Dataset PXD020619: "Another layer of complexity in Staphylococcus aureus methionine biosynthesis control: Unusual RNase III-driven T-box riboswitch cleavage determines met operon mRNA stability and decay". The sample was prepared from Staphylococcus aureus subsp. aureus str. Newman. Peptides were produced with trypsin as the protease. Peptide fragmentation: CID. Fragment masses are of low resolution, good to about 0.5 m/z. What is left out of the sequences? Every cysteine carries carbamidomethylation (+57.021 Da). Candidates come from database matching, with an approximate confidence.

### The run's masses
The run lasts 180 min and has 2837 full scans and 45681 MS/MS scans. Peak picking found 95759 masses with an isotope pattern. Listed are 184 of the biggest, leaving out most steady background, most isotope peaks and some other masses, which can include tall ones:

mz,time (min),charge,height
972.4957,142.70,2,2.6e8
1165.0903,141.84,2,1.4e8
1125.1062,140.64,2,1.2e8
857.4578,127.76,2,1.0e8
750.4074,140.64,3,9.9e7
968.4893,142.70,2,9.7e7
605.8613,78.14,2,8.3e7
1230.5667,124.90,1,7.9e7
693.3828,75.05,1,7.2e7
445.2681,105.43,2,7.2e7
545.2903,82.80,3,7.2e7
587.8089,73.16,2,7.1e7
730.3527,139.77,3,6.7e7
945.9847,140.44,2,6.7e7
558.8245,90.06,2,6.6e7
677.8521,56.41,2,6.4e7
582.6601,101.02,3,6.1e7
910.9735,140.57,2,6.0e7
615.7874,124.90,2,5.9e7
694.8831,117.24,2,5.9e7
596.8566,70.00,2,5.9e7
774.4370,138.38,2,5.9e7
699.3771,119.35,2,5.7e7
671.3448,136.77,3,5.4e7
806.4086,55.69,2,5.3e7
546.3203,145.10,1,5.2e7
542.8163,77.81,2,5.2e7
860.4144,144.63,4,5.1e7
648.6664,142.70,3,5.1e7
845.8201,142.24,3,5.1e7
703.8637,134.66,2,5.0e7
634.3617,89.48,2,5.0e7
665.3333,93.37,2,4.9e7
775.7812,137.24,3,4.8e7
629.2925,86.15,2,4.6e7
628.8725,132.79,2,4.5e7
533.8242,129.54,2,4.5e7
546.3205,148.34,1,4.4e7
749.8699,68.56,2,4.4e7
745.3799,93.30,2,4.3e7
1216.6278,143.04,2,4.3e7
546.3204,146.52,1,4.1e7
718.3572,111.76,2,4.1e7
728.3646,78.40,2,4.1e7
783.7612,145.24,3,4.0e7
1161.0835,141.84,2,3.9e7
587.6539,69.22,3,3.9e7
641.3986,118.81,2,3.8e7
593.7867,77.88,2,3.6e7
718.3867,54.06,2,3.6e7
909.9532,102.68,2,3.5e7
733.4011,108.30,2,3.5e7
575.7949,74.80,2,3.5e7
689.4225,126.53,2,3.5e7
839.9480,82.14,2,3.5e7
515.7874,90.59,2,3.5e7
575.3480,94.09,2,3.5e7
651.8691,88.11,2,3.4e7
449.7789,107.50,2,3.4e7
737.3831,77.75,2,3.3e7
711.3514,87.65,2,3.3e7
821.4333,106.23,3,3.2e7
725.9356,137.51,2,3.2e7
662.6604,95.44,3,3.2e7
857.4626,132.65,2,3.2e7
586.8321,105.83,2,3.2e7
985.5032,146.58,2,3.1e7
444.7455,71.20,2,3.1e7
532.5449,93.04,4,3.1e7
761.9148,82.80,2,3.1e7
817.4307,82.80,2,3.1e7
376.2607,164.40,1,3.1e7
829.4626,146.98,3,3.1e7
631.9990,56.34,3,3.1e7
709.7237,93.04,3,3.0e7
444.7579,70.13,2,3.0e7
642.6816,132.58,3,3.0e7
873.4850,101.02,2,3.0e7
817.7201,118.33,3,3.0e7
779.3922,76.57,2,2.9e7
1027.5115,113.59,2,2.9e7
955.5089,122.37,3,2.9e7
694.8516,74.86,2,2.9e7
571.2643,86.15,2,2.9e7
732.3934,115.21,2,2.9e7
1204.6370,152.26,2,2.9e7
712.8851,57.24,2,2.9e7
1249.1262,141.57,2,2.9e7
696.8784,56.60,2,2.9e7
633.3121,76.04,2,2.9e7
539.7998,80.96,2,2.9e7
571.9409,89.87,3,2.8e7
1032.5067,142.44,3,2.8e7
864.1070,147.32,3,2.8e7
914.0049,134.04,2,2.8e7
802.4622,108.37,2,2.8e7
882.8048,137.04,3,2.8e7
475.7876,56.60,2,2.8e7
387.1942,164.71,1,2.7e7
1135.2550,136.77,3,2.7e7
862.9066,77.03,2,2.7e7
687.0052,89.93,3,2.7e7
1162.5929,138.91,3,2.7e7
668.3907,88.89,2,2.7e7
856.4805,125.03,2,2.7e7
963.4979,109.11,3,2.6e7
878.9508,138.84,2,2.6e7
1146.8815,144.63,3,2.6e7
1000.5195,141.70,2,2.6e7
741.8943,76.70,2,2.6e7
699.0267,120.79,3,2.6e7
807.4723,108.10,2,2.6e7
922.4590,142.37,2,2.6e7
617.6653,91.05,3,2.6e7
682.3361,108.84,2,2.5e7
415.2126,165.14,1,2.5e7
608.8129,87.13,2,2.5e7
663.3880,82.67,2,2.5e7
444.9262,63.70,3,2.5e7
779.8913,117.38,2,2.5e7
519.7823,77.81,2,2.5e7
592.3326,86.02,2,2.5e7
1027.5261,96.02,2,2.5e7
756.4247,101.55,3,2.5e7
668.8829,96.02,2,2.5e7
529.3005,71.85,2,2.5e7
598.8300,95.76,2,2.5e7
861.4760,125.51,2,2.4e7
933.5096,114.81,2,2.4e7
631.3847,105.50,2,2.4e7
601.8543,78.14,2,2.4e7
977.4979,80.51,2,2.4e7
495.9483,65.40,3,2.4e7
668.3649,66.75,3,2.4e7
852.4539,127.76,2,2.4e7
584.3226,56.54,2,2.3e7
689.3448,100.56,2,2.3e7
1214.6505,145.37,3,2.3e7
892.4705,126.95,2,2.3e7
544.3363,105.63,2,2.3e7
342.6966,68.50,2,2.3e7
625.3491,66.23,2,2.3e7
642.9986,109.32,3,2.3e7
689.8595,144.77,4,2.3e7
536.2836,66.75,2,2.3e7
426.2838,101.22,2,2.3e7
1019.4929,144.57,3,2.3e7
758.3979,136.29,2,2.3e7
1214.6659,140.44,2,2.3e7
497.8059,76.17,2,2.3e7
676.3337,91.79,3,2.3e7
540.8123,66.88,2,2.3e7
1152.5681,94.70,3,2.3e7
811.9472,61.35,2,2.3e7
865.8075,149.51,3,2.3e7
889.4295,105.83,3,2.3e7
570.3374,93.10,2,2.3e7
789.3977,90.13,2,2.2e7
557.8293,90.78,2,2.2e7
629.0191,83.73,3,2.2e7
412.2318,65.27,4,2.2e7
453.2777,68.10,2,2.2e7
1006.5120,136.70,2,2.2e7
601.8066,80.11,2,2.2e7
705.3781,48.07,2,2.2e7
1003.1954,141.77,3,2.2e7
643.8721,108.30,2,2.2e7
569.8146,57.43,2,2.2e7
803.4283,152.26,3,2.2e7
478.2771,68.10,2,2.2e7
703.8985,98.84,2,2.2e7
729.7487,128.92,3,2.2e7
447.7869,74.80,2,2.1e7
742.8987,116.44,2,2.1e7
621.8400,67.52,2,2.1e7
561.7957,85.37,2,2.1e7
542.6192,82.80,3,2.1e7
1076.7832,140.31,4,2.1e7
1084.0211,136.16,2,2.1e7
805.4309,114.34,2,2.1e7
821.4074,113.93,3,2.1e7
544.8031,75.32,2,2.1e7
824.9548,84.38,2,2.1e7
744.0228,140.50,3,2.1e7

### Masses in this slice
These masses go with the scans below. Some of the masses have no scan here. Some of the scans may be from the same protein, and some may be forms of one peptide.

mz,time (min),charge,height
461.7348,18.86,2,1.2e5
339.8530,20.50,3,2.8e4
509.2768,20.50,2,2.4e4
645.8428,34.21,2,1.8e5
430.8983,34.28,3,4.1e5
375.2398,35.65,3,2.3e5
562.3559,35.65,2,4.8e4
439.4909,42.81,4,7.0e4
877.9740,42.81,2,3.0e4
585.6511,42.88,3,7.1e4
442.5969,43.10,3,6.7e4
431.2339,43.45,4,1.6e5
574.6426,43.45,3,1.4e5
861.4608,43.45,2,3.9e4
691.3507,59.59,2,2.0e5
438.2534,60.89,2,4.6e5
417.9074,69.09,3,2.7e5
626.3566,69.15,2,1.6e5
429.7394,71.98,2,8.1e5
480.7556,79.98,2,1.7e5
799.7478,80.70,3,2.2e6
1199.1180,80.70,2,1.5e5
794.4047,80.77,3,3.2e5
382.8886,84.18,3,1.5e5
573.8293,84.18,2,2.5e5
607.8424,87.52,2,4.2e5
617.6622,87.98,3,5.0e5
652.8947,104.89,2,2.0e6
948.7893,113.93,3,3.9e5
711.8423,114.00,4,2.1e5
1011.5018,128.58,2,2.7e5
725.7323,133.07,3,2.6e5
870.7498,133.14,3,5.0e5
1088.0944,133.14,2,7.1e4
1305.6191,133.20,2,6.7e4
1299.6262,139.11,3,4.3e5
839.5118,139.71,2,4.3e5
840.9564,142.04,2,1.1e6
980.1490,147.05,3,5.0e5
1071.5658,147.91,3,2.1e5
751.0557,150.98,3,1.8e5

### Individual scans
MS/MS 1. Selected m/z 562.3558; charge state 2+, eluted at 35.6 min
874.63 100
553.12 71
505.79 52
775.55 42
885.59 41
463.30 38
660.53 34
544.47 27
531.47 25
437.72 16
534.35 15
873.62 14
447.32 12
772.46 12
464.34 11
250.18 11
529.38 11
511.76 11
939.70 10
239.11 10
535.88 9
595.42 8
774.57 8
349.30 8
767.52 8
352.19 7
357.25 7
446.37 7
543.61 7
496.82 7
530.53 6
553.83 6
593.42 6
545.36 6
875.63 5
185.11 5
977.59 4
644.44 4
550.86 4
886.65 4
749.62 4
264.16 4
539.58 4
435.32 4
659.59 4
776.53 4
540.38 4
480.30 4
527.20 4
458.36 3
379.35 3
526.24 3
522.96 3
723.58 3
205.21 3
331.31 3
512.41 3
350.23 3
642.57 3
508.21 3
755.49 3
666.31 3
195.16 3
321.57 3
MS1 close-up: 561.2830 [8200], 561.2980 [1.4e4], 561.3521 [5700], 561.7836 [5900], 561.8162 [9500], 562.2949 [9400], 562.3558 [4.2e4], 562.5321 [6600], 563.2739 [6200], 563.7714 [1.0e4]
Proposed peptide: IK[+8.0142]VDEPLK[+8.0142]R[+10.0083] [0.99]
Fragment assignments:
185.11  y1+
531.47  y4+
660.53  y5+
775.55  y6+
874.63  y7+
437.72  y7++
505.79  y8++
250.18  b2+
349.30  b3+
593.42  b5+
939.70  b8+
642.57  y5-H2O+
331.31  b3-H2O+
446.37  b4-H2O+
447.32  b4-NH3+
553.12  p-H2O++
776.53  y6+ isotope
875.63  y7+ isotope

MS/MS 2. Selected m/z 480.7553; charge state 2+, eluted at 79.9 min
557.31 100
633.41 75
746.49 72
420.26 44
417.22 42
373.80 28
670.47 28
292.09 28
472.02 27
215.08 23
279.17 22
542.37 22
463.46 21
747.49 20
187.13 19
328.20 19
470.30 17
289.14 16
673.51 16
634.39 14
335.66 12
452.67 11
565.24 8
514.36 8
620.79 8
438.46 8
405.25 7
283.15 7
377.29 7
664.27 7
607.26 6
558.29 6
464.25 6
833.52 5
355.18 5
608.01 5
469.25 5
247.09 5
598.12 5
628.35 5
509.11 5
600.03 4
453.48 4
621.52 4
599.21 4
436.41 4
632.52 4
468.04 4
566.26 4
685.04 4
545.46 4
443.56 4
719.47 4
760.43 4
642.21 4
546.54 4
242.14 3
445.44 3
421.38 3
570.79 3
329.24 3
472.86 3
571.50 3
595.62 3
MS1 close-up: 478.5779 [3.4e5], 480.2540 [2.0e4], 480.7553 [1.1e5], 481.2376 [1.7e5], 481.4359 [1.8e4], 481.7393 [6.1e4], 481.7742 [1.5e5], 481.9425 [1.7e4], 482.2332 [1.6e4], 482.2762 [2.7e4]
Proposed peptide: DVIYDIGR[+10.0083] [0.99]
Fragment assignments:
242.14  y2+
355.18  y3+
470.30  y4+
633.41  y5+
746.49  y6+
373.80  y6++
215.08  b2+
328.20  b3+
719.47  b6+
187.13  a2+
472.02  p-H2O++
634.39  y5+ isotope
747.49  y6+ isotope

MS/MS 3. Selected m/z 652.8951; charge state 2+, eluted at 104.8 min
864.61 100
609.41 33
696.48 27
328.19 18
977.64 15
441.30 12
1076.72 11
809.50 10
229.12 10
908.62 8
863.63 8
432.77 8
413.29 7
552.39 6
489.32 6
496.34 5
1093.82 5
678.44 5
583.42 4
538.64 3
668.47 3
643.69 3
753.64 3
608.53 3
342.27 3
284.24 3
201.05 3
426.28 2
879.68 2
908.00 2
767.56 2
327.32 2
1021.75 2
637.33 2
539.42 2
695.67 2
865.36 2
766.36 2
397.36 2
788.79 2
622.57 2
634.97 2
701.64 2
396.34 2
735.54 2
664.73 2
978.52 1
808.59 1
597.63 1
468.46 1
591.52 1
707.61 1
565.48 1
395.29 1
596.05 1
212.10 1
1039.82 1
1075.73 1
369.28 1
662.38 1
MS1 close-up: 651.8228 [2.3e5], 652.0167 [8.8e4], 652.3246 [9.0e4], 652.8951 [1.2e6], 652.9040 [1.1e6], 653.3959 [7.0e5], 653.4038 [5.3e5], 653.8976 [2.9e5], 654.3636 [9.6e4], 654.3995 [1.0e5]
Proposed peptide: VEVLPVEIQIR[+10.0083] [0.99]
Fragment assignments:
426.28  y3+
668.47  y5+
767.56  y6+
864.61  y7+
432.77  y7++
977.64  y8+
489.32  y8++
1076.72  y9+
229.12  b2+
328.19  b3+
441.30  b4+
879.68  b8+
201.05  a2+
413.29  a4+
609.41  a6+
978.52  y8+ isotope

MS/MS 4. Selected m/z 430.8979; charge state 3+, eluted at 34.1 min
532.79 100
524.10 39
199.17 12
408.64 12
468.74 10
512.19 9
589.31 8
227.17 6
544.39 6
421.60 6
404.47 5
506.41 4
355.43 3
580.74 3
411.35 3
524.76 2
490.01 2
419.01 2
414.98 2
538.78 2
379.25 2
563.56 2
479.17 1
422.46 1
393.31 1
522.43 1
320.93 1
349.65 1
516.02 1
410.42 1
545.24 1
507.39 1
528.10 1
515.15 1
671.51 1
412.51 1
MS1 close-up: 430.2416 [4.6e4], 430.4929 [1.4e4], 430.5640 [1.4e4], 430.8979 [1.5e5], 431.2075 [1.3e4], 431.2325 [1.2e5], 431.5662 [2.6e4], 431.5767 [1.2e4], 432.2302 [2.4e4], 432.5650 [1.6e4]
Proposed peptide: LIQDSNLQGHR[+10.0083] [0.99]
Fragment assignments:
411.35  y7++
468.74  y8++
532.79  y9++
589.31  y10++
227.17  b2+
355.43  b3+
199.17  a2+

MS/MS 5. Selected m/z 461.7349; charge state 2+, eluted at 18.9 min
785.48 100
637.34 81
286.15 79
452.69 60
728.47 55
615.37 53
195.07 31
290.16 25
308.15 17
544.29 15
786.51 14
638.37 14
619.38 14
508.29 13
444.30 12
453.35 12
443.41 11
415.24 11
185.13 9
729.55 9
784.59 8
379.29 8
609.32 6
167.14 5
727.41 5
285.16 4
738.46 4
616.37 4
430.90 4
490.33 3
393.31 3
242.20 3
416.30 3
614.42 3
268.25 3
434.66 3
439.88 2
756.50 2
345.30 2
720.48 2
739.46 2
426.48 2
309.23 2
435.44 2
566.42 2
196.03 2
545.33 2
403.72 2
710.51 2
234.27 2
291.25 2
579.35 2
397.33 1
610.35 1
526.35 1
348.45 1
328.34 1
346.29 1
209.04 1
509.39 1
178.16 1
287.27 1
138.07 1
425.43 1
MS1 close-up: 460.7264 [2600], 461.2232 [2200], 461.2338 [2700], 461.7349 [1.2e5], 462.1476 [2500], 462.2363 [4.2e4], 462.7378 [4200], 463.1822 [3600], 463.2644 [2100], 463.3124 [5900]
Proposed peptide: HGLAEETR[+10.0083] [0.99]
Fragment assignments:
185.13  y1+
286.15  y2+
415.24  y3+
544.29  y4+
615.37  y5+
728.47  y6+
785.48  y7+
393.31  y7++
195.07  b2+
379.29  b4+
508.29  b5+
637.34  b6+
738.46  b7+
268.25  y2-H2O+
290.16  b3-H2O+
490.33  b5-H2O+
619.38  b6-H2O+
720.48  b7-H2O+
609.32  a6+
308.15  b3+ or y5++
452.69  p-H2O++
416.30  y3+ isotope
509.39  b5+ isotope
545.33  y4+ isotope
616.37  y5+ isotope
638.37  b6+ isotope
729.55  y6+ isotope
739.46  b7+ isotope
786.51  y7+ isotope

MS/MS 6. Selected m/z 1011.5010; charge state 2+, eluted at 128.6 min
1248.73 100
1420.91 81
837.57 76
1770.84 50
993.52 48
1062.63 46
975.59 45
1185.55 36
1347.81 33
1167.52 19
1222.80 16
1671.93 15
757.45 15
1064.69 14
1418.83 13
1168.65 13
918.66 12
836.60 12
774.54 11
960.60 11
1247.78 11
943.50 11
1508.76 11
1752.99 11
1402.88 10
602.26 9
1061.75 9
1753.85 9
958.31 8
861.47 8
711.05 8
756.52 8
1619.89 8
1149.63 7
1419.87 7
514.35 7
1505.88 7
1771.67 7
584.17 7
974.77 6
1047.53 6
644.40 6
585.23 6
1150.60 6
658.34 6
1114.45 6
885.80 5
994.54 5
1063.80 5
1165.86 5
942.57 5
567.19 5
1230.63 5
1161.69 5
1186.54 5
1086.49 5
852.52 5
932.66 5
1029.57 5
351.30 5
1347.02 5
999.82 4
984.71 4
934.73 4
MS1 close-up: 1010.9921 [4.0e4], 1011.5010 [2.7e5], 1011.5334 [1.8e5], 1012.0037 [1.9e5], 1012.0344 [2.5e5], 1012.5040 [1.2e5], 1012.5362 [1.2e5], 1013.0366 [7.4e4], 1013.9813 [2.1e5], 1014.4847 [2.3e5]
Proposed peptide: ANDDGEPTGTAGVPMLDILK[+8.0142] [0.99]
Fragment assignments:
837.57  y7+
993.52  y9+
1064.69  y10+
1165.86  y11+
1222.80  y12+
1420.91  y14+
711.05  y14++
861.47  y17++
602.26  b6+
958.31  b10+
1029.57  b11+
1086.49  b12+
1185.55  b13+
918.66  y8-H2O+
975.59  y9-H2O+
1402.88  y14-H2O+
852.52  y17-H2O++
584.17  b6-H2O+
1167.52  b13-H2O+
1508.76  b16-H2O+
994.54  y9+ isotope
1168.65  b13-H2O+ isotope
1186.54  b13+ isotope

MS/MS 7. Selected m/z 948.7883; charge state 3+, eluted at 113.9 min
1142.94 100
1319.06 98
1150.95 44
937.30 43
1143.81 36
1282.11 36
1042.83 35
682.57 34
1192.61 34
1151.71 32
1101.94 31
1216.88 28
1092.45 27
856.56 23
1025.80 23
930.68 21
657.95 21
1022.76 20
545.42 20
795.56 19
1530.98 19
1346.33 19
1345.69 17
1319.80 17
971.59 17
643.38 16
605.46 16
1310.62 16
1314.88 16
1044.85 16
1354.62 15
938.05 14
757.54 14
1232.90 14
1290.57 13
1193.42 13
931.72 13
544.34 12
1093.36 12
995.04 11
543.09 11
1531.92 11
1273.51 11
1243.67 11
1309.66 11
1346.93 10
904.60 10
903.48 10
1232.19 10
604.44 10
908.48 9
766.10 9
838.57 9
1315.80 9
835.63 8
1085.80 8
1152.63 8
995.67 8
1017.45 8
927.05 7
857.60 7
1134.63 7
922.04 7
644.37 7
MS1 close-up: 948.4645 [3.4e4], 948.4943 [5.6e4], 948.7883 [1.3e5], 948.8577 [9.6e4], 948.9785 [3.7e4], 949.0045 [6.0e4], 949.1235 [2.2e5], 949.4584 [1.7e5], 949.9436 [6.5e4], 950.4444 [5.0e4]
Proposed peptide: HAGFMVNVDNGTATDYENLIHYVQK[+8.0142] [0.99]
Fragment assignments:
545.42  y4+
682.57  y5+
795.56  y6+
1022.76  y8+
1314.88  y10+
1530.98  y12+
937.30  y16++
995.04  y17++
1044.85  y18++
1101.94  y19++
1216.88  y21++
1290.57  y22++
1319.06  y23++
1354.62  y24++
544.34  b5+
643.38  b6+
757.54  b7+
856.56  b8+
971.59  b9+
1243.67  b12+
1025.80  b19++
1150.95  b21++
1232.19  b22++
1134.63  y9-NH3+
657.95  b13++ or y10++
766.10  b15++ or y12++
838.57  b8-H2O+ or b16-H2O++
644.37  b6+ isotope
857.60  b8+ isotope
1315.80  y10+ isotope
1531.92  y12+ isotope

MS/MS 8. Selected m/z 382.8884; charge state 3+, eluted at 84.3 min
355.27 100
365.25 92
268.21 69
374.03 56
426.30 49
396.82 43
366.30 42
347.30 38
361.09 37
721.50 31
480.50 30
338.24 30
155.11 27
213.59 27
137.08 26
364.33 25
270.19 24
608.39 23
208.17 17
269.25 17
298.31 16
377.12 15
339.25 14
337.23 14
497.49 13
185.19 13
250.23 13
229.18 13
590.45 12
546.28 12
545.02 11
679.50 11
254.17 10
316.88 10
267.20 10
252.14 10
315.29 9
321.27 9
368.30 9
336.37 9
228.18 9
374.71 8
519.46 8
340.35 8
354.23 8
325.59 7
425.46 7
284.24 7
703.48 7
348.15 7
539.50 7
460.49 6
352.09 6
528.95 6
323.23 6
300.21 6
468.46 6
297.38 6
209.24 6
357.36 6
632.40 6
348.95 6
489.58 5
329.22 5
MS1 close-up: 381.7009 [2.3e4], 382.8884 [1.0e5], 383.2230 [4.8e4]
Proposed peptide: EHILDIAGIR[+10.0083] [0.99]
Fragment assignments:
185.19  y1+
298.31  y2+
355.27  y3+
426.30  y4+
539.50  y5+
270.19  y5++
267.20  b2+
608.39  b5+
721.50  b6+
361.09  b6++
396.82  b7++
425.46  b8++
338.24  y3-NH3+
703.48  b6-H2O+
377.12  p-H2O+++

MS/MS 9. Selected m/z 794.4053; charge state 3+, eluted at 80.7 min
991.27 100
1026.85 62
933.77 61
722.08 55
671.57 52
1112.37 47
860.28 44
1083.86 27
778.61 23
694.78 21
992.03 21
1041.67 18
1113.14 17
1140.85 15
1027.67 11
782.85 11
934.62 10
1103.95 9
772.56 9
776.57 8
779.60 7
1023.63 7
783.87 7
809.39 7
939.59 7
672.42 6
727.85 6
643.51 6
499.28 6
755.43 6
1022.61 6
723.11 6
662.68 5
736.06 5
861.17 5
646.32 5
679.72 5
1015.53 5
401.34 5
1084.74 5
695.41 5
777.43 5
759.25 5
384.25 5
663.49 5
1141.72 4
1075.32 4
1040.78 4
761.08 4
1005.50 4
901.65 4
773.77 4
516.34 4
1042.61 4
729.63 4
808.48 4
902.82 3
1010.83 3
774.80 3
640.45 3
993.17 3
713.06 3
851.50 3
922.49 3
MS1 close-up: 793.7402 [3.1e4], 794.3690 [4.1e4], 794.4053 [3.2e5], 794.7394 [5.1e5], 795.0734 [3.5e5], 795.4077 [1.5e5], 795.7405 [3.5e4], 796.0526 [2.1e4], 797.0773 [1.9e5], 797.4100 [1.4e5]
Proposed peptide: TGGNADFYITPTKNEEVQAVVK [0.99]
Fragment assignments:
643.51  y6+
772.56  y7+
1015.53  y9+
671.57  y12++
722.08  y13++
778.61  y14++
860.28  y15++
933.77  y16++
991.27  y17++
1026.85  y18++
1083.86  y19++
1112.37  y20++
1140.85  y21++
516.34  b6+

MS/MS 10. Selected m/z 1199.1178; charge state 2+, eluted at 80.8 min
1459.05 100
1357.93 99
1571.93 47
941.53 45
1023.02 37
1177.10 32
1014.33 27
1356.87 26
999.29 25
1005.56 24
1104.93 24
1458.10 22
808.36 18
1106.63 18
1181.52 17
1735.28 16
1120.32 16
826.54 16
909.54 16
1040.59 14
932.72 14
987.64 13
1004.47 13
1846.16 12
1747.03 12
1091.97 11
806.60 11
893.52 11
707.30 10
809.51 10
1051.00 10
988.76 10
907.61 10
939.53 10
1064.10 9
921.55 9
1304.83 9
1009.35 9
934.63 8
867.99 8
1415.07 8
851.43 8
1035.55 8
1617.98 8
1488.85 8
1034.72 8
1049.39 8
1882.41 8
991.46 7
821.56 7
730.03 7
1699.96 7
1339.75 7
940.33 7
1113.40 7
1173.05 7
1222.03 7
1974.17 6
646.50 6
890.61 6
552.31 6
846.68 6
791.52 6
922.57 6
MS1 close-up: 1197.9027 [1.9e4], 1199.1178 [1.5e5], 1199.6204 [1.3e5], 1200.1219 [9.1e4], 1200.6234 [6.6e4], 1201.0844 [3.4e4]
Relative to scan 9, the neutral mass is about 16.03 Da heavier. Shifted by that mass, divided by the ion's charge: that scan's y13++ to 730.03, y16++ to 941.53, y17++ to 999.29, y18++ to 1034.72, y19++ to 1091.97.
Proposed peptide: TGGNADFYITPTK[+8.0142]NEEVQAVVK[+8.0142] [0.99]
Fragment assignments:
552.31  y5+
909.54  y8+
1357.93  y12+
1459.05  y13+
730.03  y13++
1571.93  y14+
1735.28  y15+
1882.41  y16+
941.53  y16++
999.29  y17++
1034.72  y18++
1091.97  y19++
1120.32  y20++
826.54  b8+
939.53  b9+
1040.59  b10+
1488.85  b14+
1617.98  b15+
1747.03  b16+
1846.16  b17+
1974.17  b18+
987.64  b18++
1339.75  y12-H2O+
932.72  y16-H2O++
646.50  b7-NH3+
808.36  b8-H2O+
921.55  b9-H2O+
1356.87  b13-H2O+
940.33  b9+ isotope

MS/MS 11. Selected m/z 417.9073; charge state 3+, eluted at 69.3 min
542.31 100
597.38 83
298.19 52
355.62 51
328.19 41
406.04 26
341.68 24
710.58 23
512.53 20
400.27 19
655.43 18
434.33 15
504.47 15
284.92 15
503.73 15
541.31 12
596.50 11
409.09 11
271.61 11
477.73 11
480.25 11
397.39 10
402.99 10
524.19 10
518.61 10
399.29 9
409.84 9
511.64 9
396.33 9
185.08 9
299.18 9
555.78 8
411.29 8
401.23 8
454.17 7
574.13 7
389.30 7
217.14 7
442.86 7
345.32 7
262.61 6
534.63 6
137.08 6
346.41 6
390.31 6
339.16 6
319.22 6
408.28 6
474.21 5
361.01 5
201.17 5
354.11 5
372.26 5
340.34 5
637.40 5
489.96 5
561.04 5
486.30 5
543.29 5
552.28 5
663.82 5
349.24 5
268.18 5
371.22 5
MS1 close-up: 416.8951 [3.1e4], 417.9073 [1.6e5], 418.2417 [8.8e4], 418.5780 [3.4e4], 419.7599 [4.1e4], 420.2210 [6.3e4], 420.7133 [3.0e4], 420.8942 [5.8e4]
Proposed peptide: K[+8.0142]PSLYLEDLR[+10.0083] [0.99]
Fragment assignments:
185.08  y1+
298.19  y2+
542.31  y4+
655.43  y5+
328.19  y5++
434.33  b4+
597.38  b5+
710.58  b6+
355.62  b6++
477.73  b8++
637.40  y5-H2O+
217.14  b2-NH3+
543.29  y4+ isotope

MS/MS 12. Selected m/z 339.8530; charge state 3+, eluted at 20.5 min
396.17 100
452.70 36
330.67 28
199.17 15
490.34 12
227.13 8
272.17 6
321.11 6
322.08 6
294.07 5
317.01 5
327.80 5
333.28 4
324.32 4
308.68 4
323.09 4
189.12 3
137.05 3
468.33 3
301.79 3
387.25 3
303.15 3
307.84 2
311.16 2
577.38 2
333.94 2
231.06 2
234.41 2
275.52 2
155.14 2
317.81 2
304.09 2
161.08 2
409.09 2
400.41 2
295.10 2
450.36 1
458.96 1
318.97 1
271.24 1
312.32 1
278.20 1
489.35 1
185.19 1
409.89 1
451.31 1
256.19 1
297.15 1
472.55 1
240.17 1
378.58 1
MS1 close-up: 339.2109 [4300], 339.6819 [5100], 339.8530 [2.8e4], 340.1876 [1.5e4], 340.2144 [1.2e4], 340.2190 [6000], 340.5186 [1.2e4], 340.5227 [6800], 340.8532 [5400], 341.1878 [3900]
Proposed peptide: IIGEHPK[+8.0142]ES [0.95]
Fragment assignments:
468.33  y4+
303.15  y5++
396.17  y7++
452.70  y8++
227.13  b2+
324.32  b6++
199.17  a2+

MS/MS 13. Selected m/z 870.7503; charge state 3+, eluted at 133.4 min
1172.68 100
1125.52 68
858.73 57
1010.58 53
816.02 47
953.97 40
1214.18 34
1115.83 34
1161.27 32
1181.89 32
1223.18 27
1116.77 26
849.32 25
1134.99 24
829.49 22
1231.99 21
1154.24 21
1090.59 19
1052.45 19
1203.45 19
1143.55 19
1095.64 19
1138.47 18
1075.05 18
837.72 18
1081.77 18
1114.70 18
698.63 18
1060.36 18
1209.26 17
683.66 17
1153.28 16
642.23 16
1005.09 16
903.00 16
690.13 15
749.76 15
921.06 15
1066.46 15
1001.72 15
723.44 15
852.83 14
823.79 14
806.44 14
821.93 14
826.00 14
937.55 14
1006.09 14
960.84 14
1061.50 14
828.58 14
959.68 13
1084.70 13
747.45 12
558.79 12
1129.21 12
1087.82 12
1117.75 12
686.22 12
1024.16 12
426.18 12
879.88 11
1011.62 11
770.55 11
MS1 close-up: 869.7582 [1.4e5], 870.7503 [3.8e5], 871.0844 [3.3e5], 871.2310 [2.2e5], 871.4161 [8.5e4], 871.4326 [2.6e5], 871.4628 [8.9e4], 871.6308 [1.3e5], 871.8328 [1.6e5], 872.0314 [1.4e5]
Proposed peptide: ECATEITEVEDK[+8.0142]LQQIHSEITE [0.99]
Fragment assignments:
1084.70  y9+
953.97  y16++
1010.58  y17++
1075.05  y18++
1161.27  y20++
1181.89  b20++
686.22  b6-H2O+
1172.68  b20-H2O++
1125.52  y19++ or b19++

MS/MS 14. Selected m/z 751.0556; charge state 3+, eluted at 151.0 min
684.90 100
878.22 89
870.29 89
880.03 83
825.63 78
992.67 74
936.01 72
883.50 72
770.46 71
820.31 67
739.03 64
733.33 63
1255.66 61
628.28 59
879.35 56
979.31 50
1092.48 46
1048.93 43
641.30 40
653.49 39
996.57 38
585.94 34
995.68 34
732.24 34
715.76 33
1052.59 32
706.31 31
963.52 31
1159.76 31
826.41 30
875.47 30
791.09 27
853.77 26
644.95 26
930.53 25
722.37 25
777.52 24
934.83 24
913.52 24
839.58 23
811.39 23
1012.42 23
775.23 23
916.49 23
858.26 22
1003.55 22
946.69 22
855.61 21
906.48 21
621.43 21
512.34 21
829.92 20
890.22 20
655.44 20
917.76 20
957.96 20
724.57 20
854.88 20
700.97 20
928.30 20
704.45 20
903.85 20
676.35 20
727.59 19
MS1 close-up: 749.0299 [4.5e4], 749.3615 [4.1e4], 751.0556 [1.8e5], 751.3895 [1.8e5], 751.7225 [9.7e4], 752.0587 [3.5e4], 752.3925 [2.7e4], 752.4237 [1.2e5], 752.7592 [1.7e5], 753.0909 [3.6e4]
Proposed peptide: VVCNYLDDIYLIEEMLLK[+8.0142] [0.99]
Fragment assignments:
512.34  y4+
641.30  y5+
770.46  y6+
883.50  y7+
996.57  y8+
1159.76  y9+
890.22  y14++
979.31  b8+
1092.48  b9+
1255.66  b10+
628.28  b10++
684.90  b11++
870.29  b14++
936.01  b15++
992.67  b16++
1048.93  b17++

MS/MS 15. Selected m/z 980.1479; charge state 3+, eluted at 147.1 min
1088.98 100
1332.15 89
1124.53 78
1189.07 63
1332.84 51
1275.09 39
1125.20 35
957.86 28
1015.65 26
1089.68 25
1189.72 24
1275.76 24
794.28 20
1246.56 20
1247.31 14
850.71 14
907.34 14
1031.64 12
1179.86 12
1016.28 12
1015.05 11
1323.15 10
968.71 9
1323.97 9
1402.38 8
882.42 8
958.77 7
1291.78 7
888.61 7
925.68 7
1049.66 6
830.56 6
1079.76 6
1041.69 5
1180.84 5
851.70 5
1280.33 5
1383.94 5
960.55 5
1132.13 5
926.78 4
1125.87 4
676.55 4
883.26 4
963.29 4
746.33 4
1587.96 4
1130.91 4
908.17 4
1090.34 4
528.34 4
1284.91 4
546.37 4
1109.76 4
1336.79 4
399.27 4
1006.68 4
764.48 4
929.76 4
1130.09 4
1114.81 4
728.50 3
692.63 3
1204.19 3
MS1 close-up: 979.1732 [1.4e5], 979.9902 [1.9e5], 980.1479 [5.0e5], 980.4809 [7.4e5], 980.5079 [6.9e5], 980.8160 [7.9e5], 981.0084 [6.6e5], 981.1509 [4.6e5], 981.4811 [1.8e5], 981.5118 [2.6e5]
Proposed peptide: FENGDEAFDTLLGFVELDHIYSSALK[+8.0142] [0.99]
Fragment assignments:
676.55  y6+
1041.69  y9+
794.28  y14++
850.71  y15++
907.34  y16++
957.86  y17++
1015.05  y18++
1088.98  y19++
1124.53  y20++
1189.07  y21++
1246.56  y22++
1275.09  y23++
1332.15  y24++
1132.13  b20++
1179.86  y21-H2O++
746.33  b7-NH3+
1323.15  y24-NH3++ or y24-H2O++

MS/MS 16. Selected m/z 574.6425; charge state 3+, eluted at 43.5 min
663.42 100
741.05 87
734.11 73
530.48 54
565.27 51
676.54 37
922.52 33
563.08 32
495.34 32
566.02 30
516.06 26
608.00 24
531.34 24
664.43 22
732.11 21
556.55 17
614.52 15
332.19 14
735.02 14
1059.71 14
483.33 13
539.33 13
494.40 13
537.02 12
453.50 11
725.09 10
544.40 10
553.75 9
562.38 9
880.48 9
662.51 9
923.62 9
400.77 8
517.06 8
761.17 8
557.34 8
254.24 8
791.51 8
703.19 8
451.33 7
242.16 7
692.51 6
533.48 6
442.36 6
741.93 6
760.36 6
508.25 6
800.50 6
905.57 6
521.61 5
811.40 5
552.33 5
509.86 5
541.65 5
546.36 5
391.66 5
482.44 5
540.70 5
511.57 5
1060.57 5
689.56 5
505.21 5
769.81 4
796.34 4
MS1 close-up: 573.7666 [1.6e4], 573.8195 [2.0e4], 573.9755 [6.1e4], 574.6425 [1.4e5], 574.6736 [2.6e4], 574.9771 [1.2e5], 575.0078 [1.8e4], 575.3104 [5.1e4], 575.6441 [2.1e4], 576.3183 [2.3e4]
Proposed peptide: LQEHAIVMHPAPVNR[+10.0083] [0.99]
Fragment assignments:
495.34  y4+
663.42  y6+
332.19  y6++
800.50  y7+
400.77  y7++
516.06  y9++
608.00  y11++
676.54  y12++
741.05  y13++
494.40  y13+++
537.02  y14+++
242.16  b2+
508.25  b4+
692.51  b6+
791.51  b7+
922.52  b8+
1059.71  b9+
530.48  b9++
614.52  b11++
732.11  y13-H2O++
562.38  b5-NH3+
923.62  b8+ isotope
1060.57  b9+ isotope

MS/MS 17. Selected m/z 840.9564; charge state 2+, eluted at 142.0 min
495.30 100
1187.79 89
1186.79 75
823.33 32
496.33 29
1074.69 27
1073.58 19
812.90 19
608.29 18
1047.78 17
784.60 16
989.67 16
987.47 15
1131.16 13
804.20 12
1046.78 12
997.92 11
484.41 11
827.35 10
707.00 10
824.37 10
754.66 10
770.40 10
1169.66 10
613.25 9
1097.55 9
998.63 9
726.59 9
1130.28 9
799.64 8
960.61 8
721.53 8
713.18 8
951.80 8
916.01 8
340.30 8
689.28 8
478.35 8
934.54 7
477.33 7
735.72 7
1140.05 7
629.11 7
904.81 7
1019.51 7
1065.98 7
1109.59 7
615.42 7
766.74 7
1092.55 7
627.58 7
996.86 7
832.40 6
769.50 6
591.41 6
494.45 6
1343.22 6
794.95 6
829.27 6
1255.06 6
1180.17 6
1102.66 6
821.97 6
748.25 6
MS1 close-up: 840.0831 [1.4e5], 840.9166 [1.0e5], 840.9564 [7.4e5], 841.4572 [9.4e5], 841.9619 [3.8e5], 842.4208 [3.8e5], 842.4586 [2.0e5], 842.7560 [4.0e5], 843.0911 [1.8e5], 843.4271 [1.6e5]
Proposed peptide: DIYQALQQLIPNEK[+8.0142] [0.70]
Fragment assignments:
495.30  y4+
608.29  y5+
721.53  y6+
1073.58  b9+
1186.79  b10+
477.33  y4-H2O+
478.35  y4-NH3+
1169.66  b10-NH3+
960.61  b8+ or y8-NH3+
496.33  y4+ isotope

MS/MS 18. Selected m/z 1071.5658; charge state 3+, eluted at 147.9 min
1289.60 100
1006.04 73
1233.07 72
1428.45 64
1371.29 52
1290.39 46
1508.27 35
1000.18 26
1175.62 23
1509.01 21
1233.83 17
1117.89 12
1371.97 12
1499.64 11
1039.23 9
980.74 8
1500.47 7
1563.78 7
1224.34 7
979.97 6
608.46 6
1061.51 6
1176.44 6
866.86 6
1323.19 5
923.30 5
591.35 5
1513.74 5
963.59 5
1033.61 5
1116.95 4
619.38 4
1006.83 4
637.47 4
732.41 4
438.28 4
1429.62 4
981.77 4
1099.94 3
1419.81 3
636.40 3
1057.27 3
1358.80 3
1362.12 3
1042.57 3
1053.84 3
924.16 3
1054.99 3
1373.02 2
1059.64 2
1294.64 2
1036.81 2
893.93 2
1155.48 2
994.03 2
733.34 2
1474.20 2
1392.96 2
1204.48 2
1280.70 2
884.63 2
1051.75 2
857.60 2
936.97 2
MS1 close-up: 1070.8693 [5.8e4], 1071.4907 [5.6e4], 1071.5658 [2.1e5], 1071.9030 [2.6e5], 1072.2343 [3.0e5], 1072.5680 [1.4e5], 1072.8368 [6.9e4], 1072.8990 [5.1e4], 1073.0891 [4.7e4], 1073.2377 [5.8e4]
Proposed peptide: VVCNYLDDIYLIEEMLLK[+8.0142]QEDVQLIK[+8.0142] [0.99]
Fragment assignments:
608.46  y5+
980.74  y8+
923.30  y15++
1117.89  y18++
1175.62  y19++
1233.07  y20++
1289.60  y21++
1508.27  y24++
636.40  b5+
591.35  y5-NH3+
963.59  y8-NH3+
1499.64  y24-NH3++
981.77  y8+ isotope

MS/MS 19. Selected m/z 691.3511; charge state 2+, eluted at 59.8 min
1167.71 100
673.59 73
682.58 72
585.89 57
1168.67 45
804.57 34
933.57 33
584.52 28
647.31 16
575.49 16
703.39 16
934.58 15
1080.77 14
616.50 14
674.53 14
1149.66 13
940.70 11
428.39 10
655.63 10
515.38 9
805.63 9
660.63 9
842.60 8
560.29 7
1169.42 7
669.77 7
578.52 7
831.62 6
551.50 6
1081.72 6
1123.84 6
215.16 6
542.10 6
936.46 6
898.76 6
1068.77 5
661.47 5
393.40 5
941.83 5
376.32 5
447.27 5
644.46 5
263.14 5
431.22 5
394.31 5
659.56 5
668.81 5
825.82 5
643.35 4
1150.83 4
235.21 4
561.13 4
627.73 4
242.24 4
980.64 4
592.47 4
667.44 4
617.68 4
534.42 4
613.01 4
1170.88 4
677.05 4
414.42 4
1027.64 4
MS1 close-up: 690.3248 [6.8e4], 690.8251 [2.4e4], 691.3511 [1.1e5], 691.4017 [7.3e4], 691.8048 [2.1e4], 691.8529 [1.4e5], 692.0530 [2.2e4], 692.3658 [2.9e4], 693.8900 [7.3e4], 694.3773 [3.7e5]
Proposed peptide: TISFETSTSSVSK[+8.0142] [0.99]
Fragment assignments:
242.24  y2+
428.39  y4+
515.38  y5+
616.50  y6+
703.39  y7+
804.57  y8+
933.57  y9+
1080.77  y10+
1167.71  y11+
584.52  y11++
215.16  b2+
578.52  b5+
1149.66  y11-H2O+
575.49  y11-H2O++
936.46  b9-H2O+
682.58  p-H2O++
617.68  y6+ isotope
805.63  y8+ isotope
934.58  y9+ isotope
1081.72  y10+ isotope
1150.83  y11-H2O+ isotope
1168.67  y11+ isotope

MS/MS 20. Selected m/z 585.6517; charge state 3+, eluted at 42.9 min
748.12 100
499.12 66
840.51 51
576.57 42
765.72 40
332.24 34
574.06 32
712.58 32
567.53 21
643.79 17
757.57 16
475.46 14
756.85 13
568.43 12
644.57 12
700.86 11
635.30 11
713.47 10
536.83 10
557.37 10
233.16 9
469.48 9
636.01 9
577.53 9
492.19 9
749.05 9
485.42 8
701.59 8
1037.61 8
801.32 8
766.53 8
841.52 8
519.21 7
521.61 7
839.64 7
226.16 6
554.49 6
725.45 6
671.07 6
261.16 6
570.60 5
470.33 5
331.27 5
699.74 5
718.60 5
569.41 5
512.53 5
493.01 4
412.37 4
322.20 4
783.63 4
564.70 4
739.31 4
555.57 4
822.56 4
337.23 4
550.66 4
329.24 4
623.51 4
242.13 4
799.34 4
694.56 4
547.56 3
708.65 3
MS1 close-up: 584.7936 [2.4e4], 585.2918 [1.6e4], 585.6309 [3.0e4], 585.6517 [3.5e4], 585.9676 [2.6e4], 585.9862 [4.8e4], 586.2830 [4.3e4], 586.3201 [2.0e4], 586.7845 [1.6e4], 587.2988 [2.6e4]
Proposed peptide: FIAHIK[+8.0142]PVQNEDEAK[+8.0142] [0.99]
Fragment assignments:
226.16  y2+
1037.61  y9+
712.58  y12++
475.46  y12+++
748.12  y13++
499.12  y13+++
536.83  y14+++
261.16  b2+
332.24  b3+
469.48  b4+
718.60  b6+
700.86  b12++
765.72  b13++
801.32  b14++
337.23  y3-H2O+
233.16  a2+
643.79  b11++ or y11++
756.85  b13-H2O++ or b13-NH3++

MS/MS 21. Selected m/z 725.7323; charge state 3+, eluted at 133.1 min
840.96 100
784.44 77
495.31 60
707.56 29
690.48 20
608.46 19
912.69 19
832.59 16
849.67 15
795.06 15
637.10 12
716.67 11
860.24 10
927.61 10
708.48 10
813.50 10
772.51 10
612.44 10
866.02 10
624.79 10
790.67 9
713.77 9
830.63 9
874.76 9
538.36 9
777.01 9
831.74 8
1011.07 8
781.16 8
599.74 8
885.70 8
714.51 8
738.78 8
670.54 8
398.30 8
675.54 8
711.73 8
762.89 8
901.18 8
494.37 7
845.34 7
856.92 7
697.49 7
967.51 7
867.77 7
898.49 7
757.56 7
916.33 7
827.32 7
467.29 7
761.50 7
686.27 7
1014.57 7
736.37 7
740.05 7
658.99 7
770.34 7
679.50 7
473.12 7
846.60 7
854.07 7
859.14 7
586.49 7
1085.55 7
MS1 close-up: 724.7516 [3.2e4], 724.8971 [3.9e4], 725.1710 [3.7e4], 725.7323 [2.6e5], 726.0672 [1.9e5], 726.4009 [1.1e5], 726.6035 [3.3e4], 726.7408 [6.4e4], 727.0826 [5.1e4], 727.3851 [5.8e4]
Proposed peptide: MINK[+8.0142]DIYQALQQLIPNEK[+8.0142] [0.99]
Fragment assignments:
398.30  y3+
608.46  y5+
849.67  y7+
1014.57  b8+
1085.55  b9+
599.74  b10++
784.44  b13++
1011.07  b17++
495.31  y4+ or b4+
840.96  y14++ or b14++

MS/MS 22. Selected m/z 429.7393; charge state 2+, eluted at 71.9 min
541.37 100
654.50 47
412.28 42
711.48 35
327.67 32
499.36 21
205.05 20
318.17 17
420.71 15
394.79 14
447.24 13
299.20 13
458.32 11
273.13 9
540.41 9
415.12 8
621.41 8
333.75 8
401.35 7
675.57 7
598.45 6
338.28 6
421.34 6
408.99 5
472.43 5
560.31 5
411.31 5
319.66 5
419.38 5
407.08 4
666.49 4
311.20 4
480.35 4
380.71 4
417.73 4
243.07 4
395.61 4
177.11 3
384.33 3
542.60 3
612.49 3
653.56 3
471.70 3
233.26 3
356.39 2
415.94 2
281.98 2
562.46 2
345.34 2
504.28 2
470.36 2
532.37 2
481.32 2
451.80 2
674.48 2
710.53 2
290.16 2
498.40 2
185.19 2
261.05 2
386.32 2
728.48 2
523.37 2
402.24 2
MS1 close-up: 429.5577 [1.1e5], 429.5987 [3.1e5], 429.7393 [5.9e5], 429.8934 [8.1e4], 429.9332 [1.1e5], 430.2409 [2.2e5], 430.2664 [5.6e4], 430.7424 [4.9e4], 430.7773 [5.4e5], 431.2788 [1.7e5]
Proposed peptide: FGIELNR[+10.0083] [0.99]
Fragment assignments:
185.19  y1+
299.20  y2+
412.28  y3+
541.37  y4+
654.50  y5+
327.67  y5++
711.48  y6+
205.05  b2+
318.17  b3+
447.24  b4+
560.31  b5+
674.48  b6+
177.11  a2+
290.16  a3+
532.37  a5+
420.71  p-H2O++

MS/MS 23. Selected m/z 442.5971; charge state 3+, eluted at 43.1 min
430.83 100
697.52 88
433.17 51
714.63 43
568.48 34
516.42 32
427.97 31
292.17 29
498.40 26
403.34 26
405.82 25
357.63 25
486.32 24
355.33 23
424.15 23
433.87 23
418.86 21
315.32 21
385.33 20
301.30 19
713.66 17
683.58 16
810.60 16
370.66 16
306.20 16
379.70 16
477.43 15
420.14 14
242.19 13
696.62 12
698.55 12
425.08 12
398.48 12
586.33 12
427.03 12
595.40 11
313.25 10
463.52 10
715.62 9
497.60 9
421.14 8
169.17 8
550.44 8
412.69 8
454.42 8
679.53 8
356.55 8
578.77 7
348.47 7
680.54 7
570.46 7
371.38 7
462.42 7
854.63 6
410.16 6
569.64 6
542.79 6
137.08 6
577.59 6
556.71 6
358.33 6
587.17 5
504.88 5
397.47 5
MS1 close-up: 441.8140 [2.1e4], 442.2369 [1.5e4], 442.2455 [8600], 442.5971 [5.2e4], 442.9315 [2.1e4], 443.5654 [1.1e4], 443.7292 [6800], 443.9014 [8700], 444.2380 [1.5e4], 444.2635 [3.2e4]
Proposed peptide: K[+8.0142]EHIIENVISK[+8.0142] [0.99]
Fragment assignments:
242.19  y2+
355.33  y3+
454.42  y4+
568.48  y5+
697.52  y6+
810.60  y7+
405.82  y7++
462.42  y8++
595.40  y10++
403.34  b3+
516.42  b4+
315.32  b5++
379.70  b6++
486.32  b8++
550.44  y5-H2O+
679.53  y6-H2O+
385.33  b3-H2O+
498.40  b4-H2O+
854.63  b7-H2O+
427.97  b7-H2O++
477.43  b8-H2O++
577.59  b10-H2O++
569.64  y5+ isotope
698.55  y6+ isotope

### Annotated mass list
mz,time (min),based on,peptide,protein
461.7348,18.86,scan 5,HGLAEETR[+10.0083],pyrB
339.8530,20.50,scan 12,IIGEHPK[+8.0142]ES,murB
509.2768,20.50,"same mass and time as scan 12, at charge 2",IIGEHPK[+8.0142]ES,murB
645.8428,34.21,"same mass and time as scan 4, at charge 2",LIQDSNLQGHR[+10.0083],murB
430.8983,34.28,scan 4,LIQDSNLQGHR[+10.0083],murB
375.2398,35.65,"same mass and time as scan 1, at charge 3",IK[+8.0142]VDEPLK[+8.0142]R[+10.0083],murB
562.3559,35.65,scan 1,IK[+8.0142]VDEPLK[+8.0142]R[+10.0083],murB
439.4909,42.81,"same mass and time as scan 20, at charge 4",FIAHIK[+8.0142]PVQNEDEAK[+8.0142],Uncharacterized protein (A0A0H3KF48)
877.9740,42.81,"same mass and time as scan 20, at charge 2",FIAHIK[+8.0142]PVQNEDEAK[+8.0142],Uncharacterized protein (A0A0H3KF48)
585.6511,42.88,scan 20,FIAHIK[+8.0142]PVQNEDEAK[+8.0142],Uncharacterized protein (A0A0H3KF48)
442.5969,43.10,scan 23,K[+8.0142]EHIIENVISK[+8.0142],Uncharacterized protein (A0A0H3KF48)
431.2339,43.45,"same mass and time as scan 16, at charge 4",LQEHAIVMHPAPVNR[+10.0083],pyrB
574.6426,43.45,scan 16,LQEHAIVMHPAPVNR[+10.0083],pyrB
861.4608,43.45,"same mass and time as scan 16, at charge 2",LQEHAIVMHPAPVNR[+10.0083],pyrB
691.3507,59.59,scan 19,TISFETSTSSVSK[+8.0142],pyrB
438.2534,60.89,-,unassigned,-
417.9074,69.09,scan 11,K[+8.0142]PSLYLEDLR[+10.0083],Uncharacterized protein (A0A0H3KAI5)
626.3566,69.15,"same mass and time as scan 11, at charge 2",K[+8.0142]PSLYLEDLR[+10.0083],Uncharacterized protein (A0A0H3KAI5)
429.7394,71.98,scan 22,FGIELNR[+10.0083],murB
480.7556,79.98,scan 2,DVIYDIGR[+10.0083],Uncharacterized protein (A0A0H3KF48)
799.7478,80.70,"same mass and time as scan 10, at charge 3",TGGNADFYITPTK[+8.0142]NEEVQAVVK[+8.0142],murB
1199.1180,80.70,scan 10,TGGNADFYITPTK[+8.0142]NEEVQAVVK[+8.0142],murB
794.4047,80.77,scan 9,TGGNADFYITPTKNEEVQAVVK,murB
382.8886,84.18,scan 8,EHILDIAGIR[+10.0083],Uncharacterized protein (A0A0H3KAI5)
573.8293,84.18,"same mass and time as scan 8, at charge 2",EHILDIAGIR[+10.0083],Uncharacterized protein (A0A0H3KAI5)
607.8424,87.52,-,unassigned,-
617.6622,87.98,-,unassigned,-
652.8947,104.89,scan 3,VEVLPVEIQIR[+10.0083],Uncharacterized protein (A0A0H3KAI5)
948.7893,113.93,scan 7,HAGFMVNVDNGTATDYENLIHYVQK[+8.0142],murB
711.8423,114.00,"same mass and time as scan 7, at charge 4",HAGFMVNVDNGTATDYENLIHYVQK[+8.0142],murB
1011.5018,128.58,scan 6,ANDDGEPTGTAGVPMLDILK[+8.0142],Uncharacterized protein (A0A0H3KF48)
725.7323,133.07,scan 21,MINK[+8.0142]DIYQALQQLIPNEK[+8.0142],murB
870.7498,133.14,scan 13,ECATEITEVEDK[+8.0142]LQQIHSEITE,Uncharacterized protein (A0A0H3KAI5)
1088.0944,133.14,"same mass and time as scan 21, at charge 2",MINK[+8.0142]DIYQALQQLIPNEK[+8.0142],murB
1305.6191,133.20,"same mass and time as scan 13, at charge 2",ECATEITEVEDK[+8.0142]LQQIHSEITE,Uncharacterized protein (A0A0H3KAI5)
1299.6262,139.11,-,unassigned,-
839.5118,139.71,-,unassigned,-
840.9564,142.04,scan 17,DIYQALQQLIPNEK[+8.0142] (uncertain),"murB, if the peptide is right"
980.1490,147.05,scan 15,FENGDEAFDTLLGFVELDHIYSSALK[+8.0142],Uncharacterized protein (A0A0H3KAI5)
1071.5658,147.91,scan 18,VVCNYLDDIYLIEEMLLK[+8.0142]QEDVQLIK[+8.0142],Uncharacterized protein (A0A0H3KAI5)
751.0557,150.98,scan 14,VVCNYLDDIYLIEEMLLK[+8.0142],Uncharacterized protein (A0A0H3KAI5)

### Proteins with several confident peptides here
- Scans 1, 4, 7, 9, 10, 12, 21 and 22: 7 peptides of UDP-N-acetylenolpyruvoylglucosamine reductase (murB, A6QF47). These scans cover residues 1-27, 33-54, 239-249, 259-283, 289-295 and 299-307 of its 307 residues. Scan 17 may belong here too.
- Scans 2, 6, 20 and 23: 4 peptides of Uncharacterized protein (NWMN_0717, A0A0H3KF48). These scans cover residues 10-20, 23-37, 68-87 and 122-129 of its 213 residues.
- Scans 3, 8, 11, 13, 14, 15 and 18: 7 peptides of Uncharacterized protein (NWMN_2405, A0A0H3KAI5). These scans cover residues 6-15, 25-50, 103-138, 168-178 and 209-230 of its 230 residues.
- Scans 5, 16 and 19: 3 peptides of Aspartate carbamoyltransferase catalytic subunit (pyrB, A6QGA1). These scans cover residues 66-78, 216-223 and 243-257 of its 293 residues.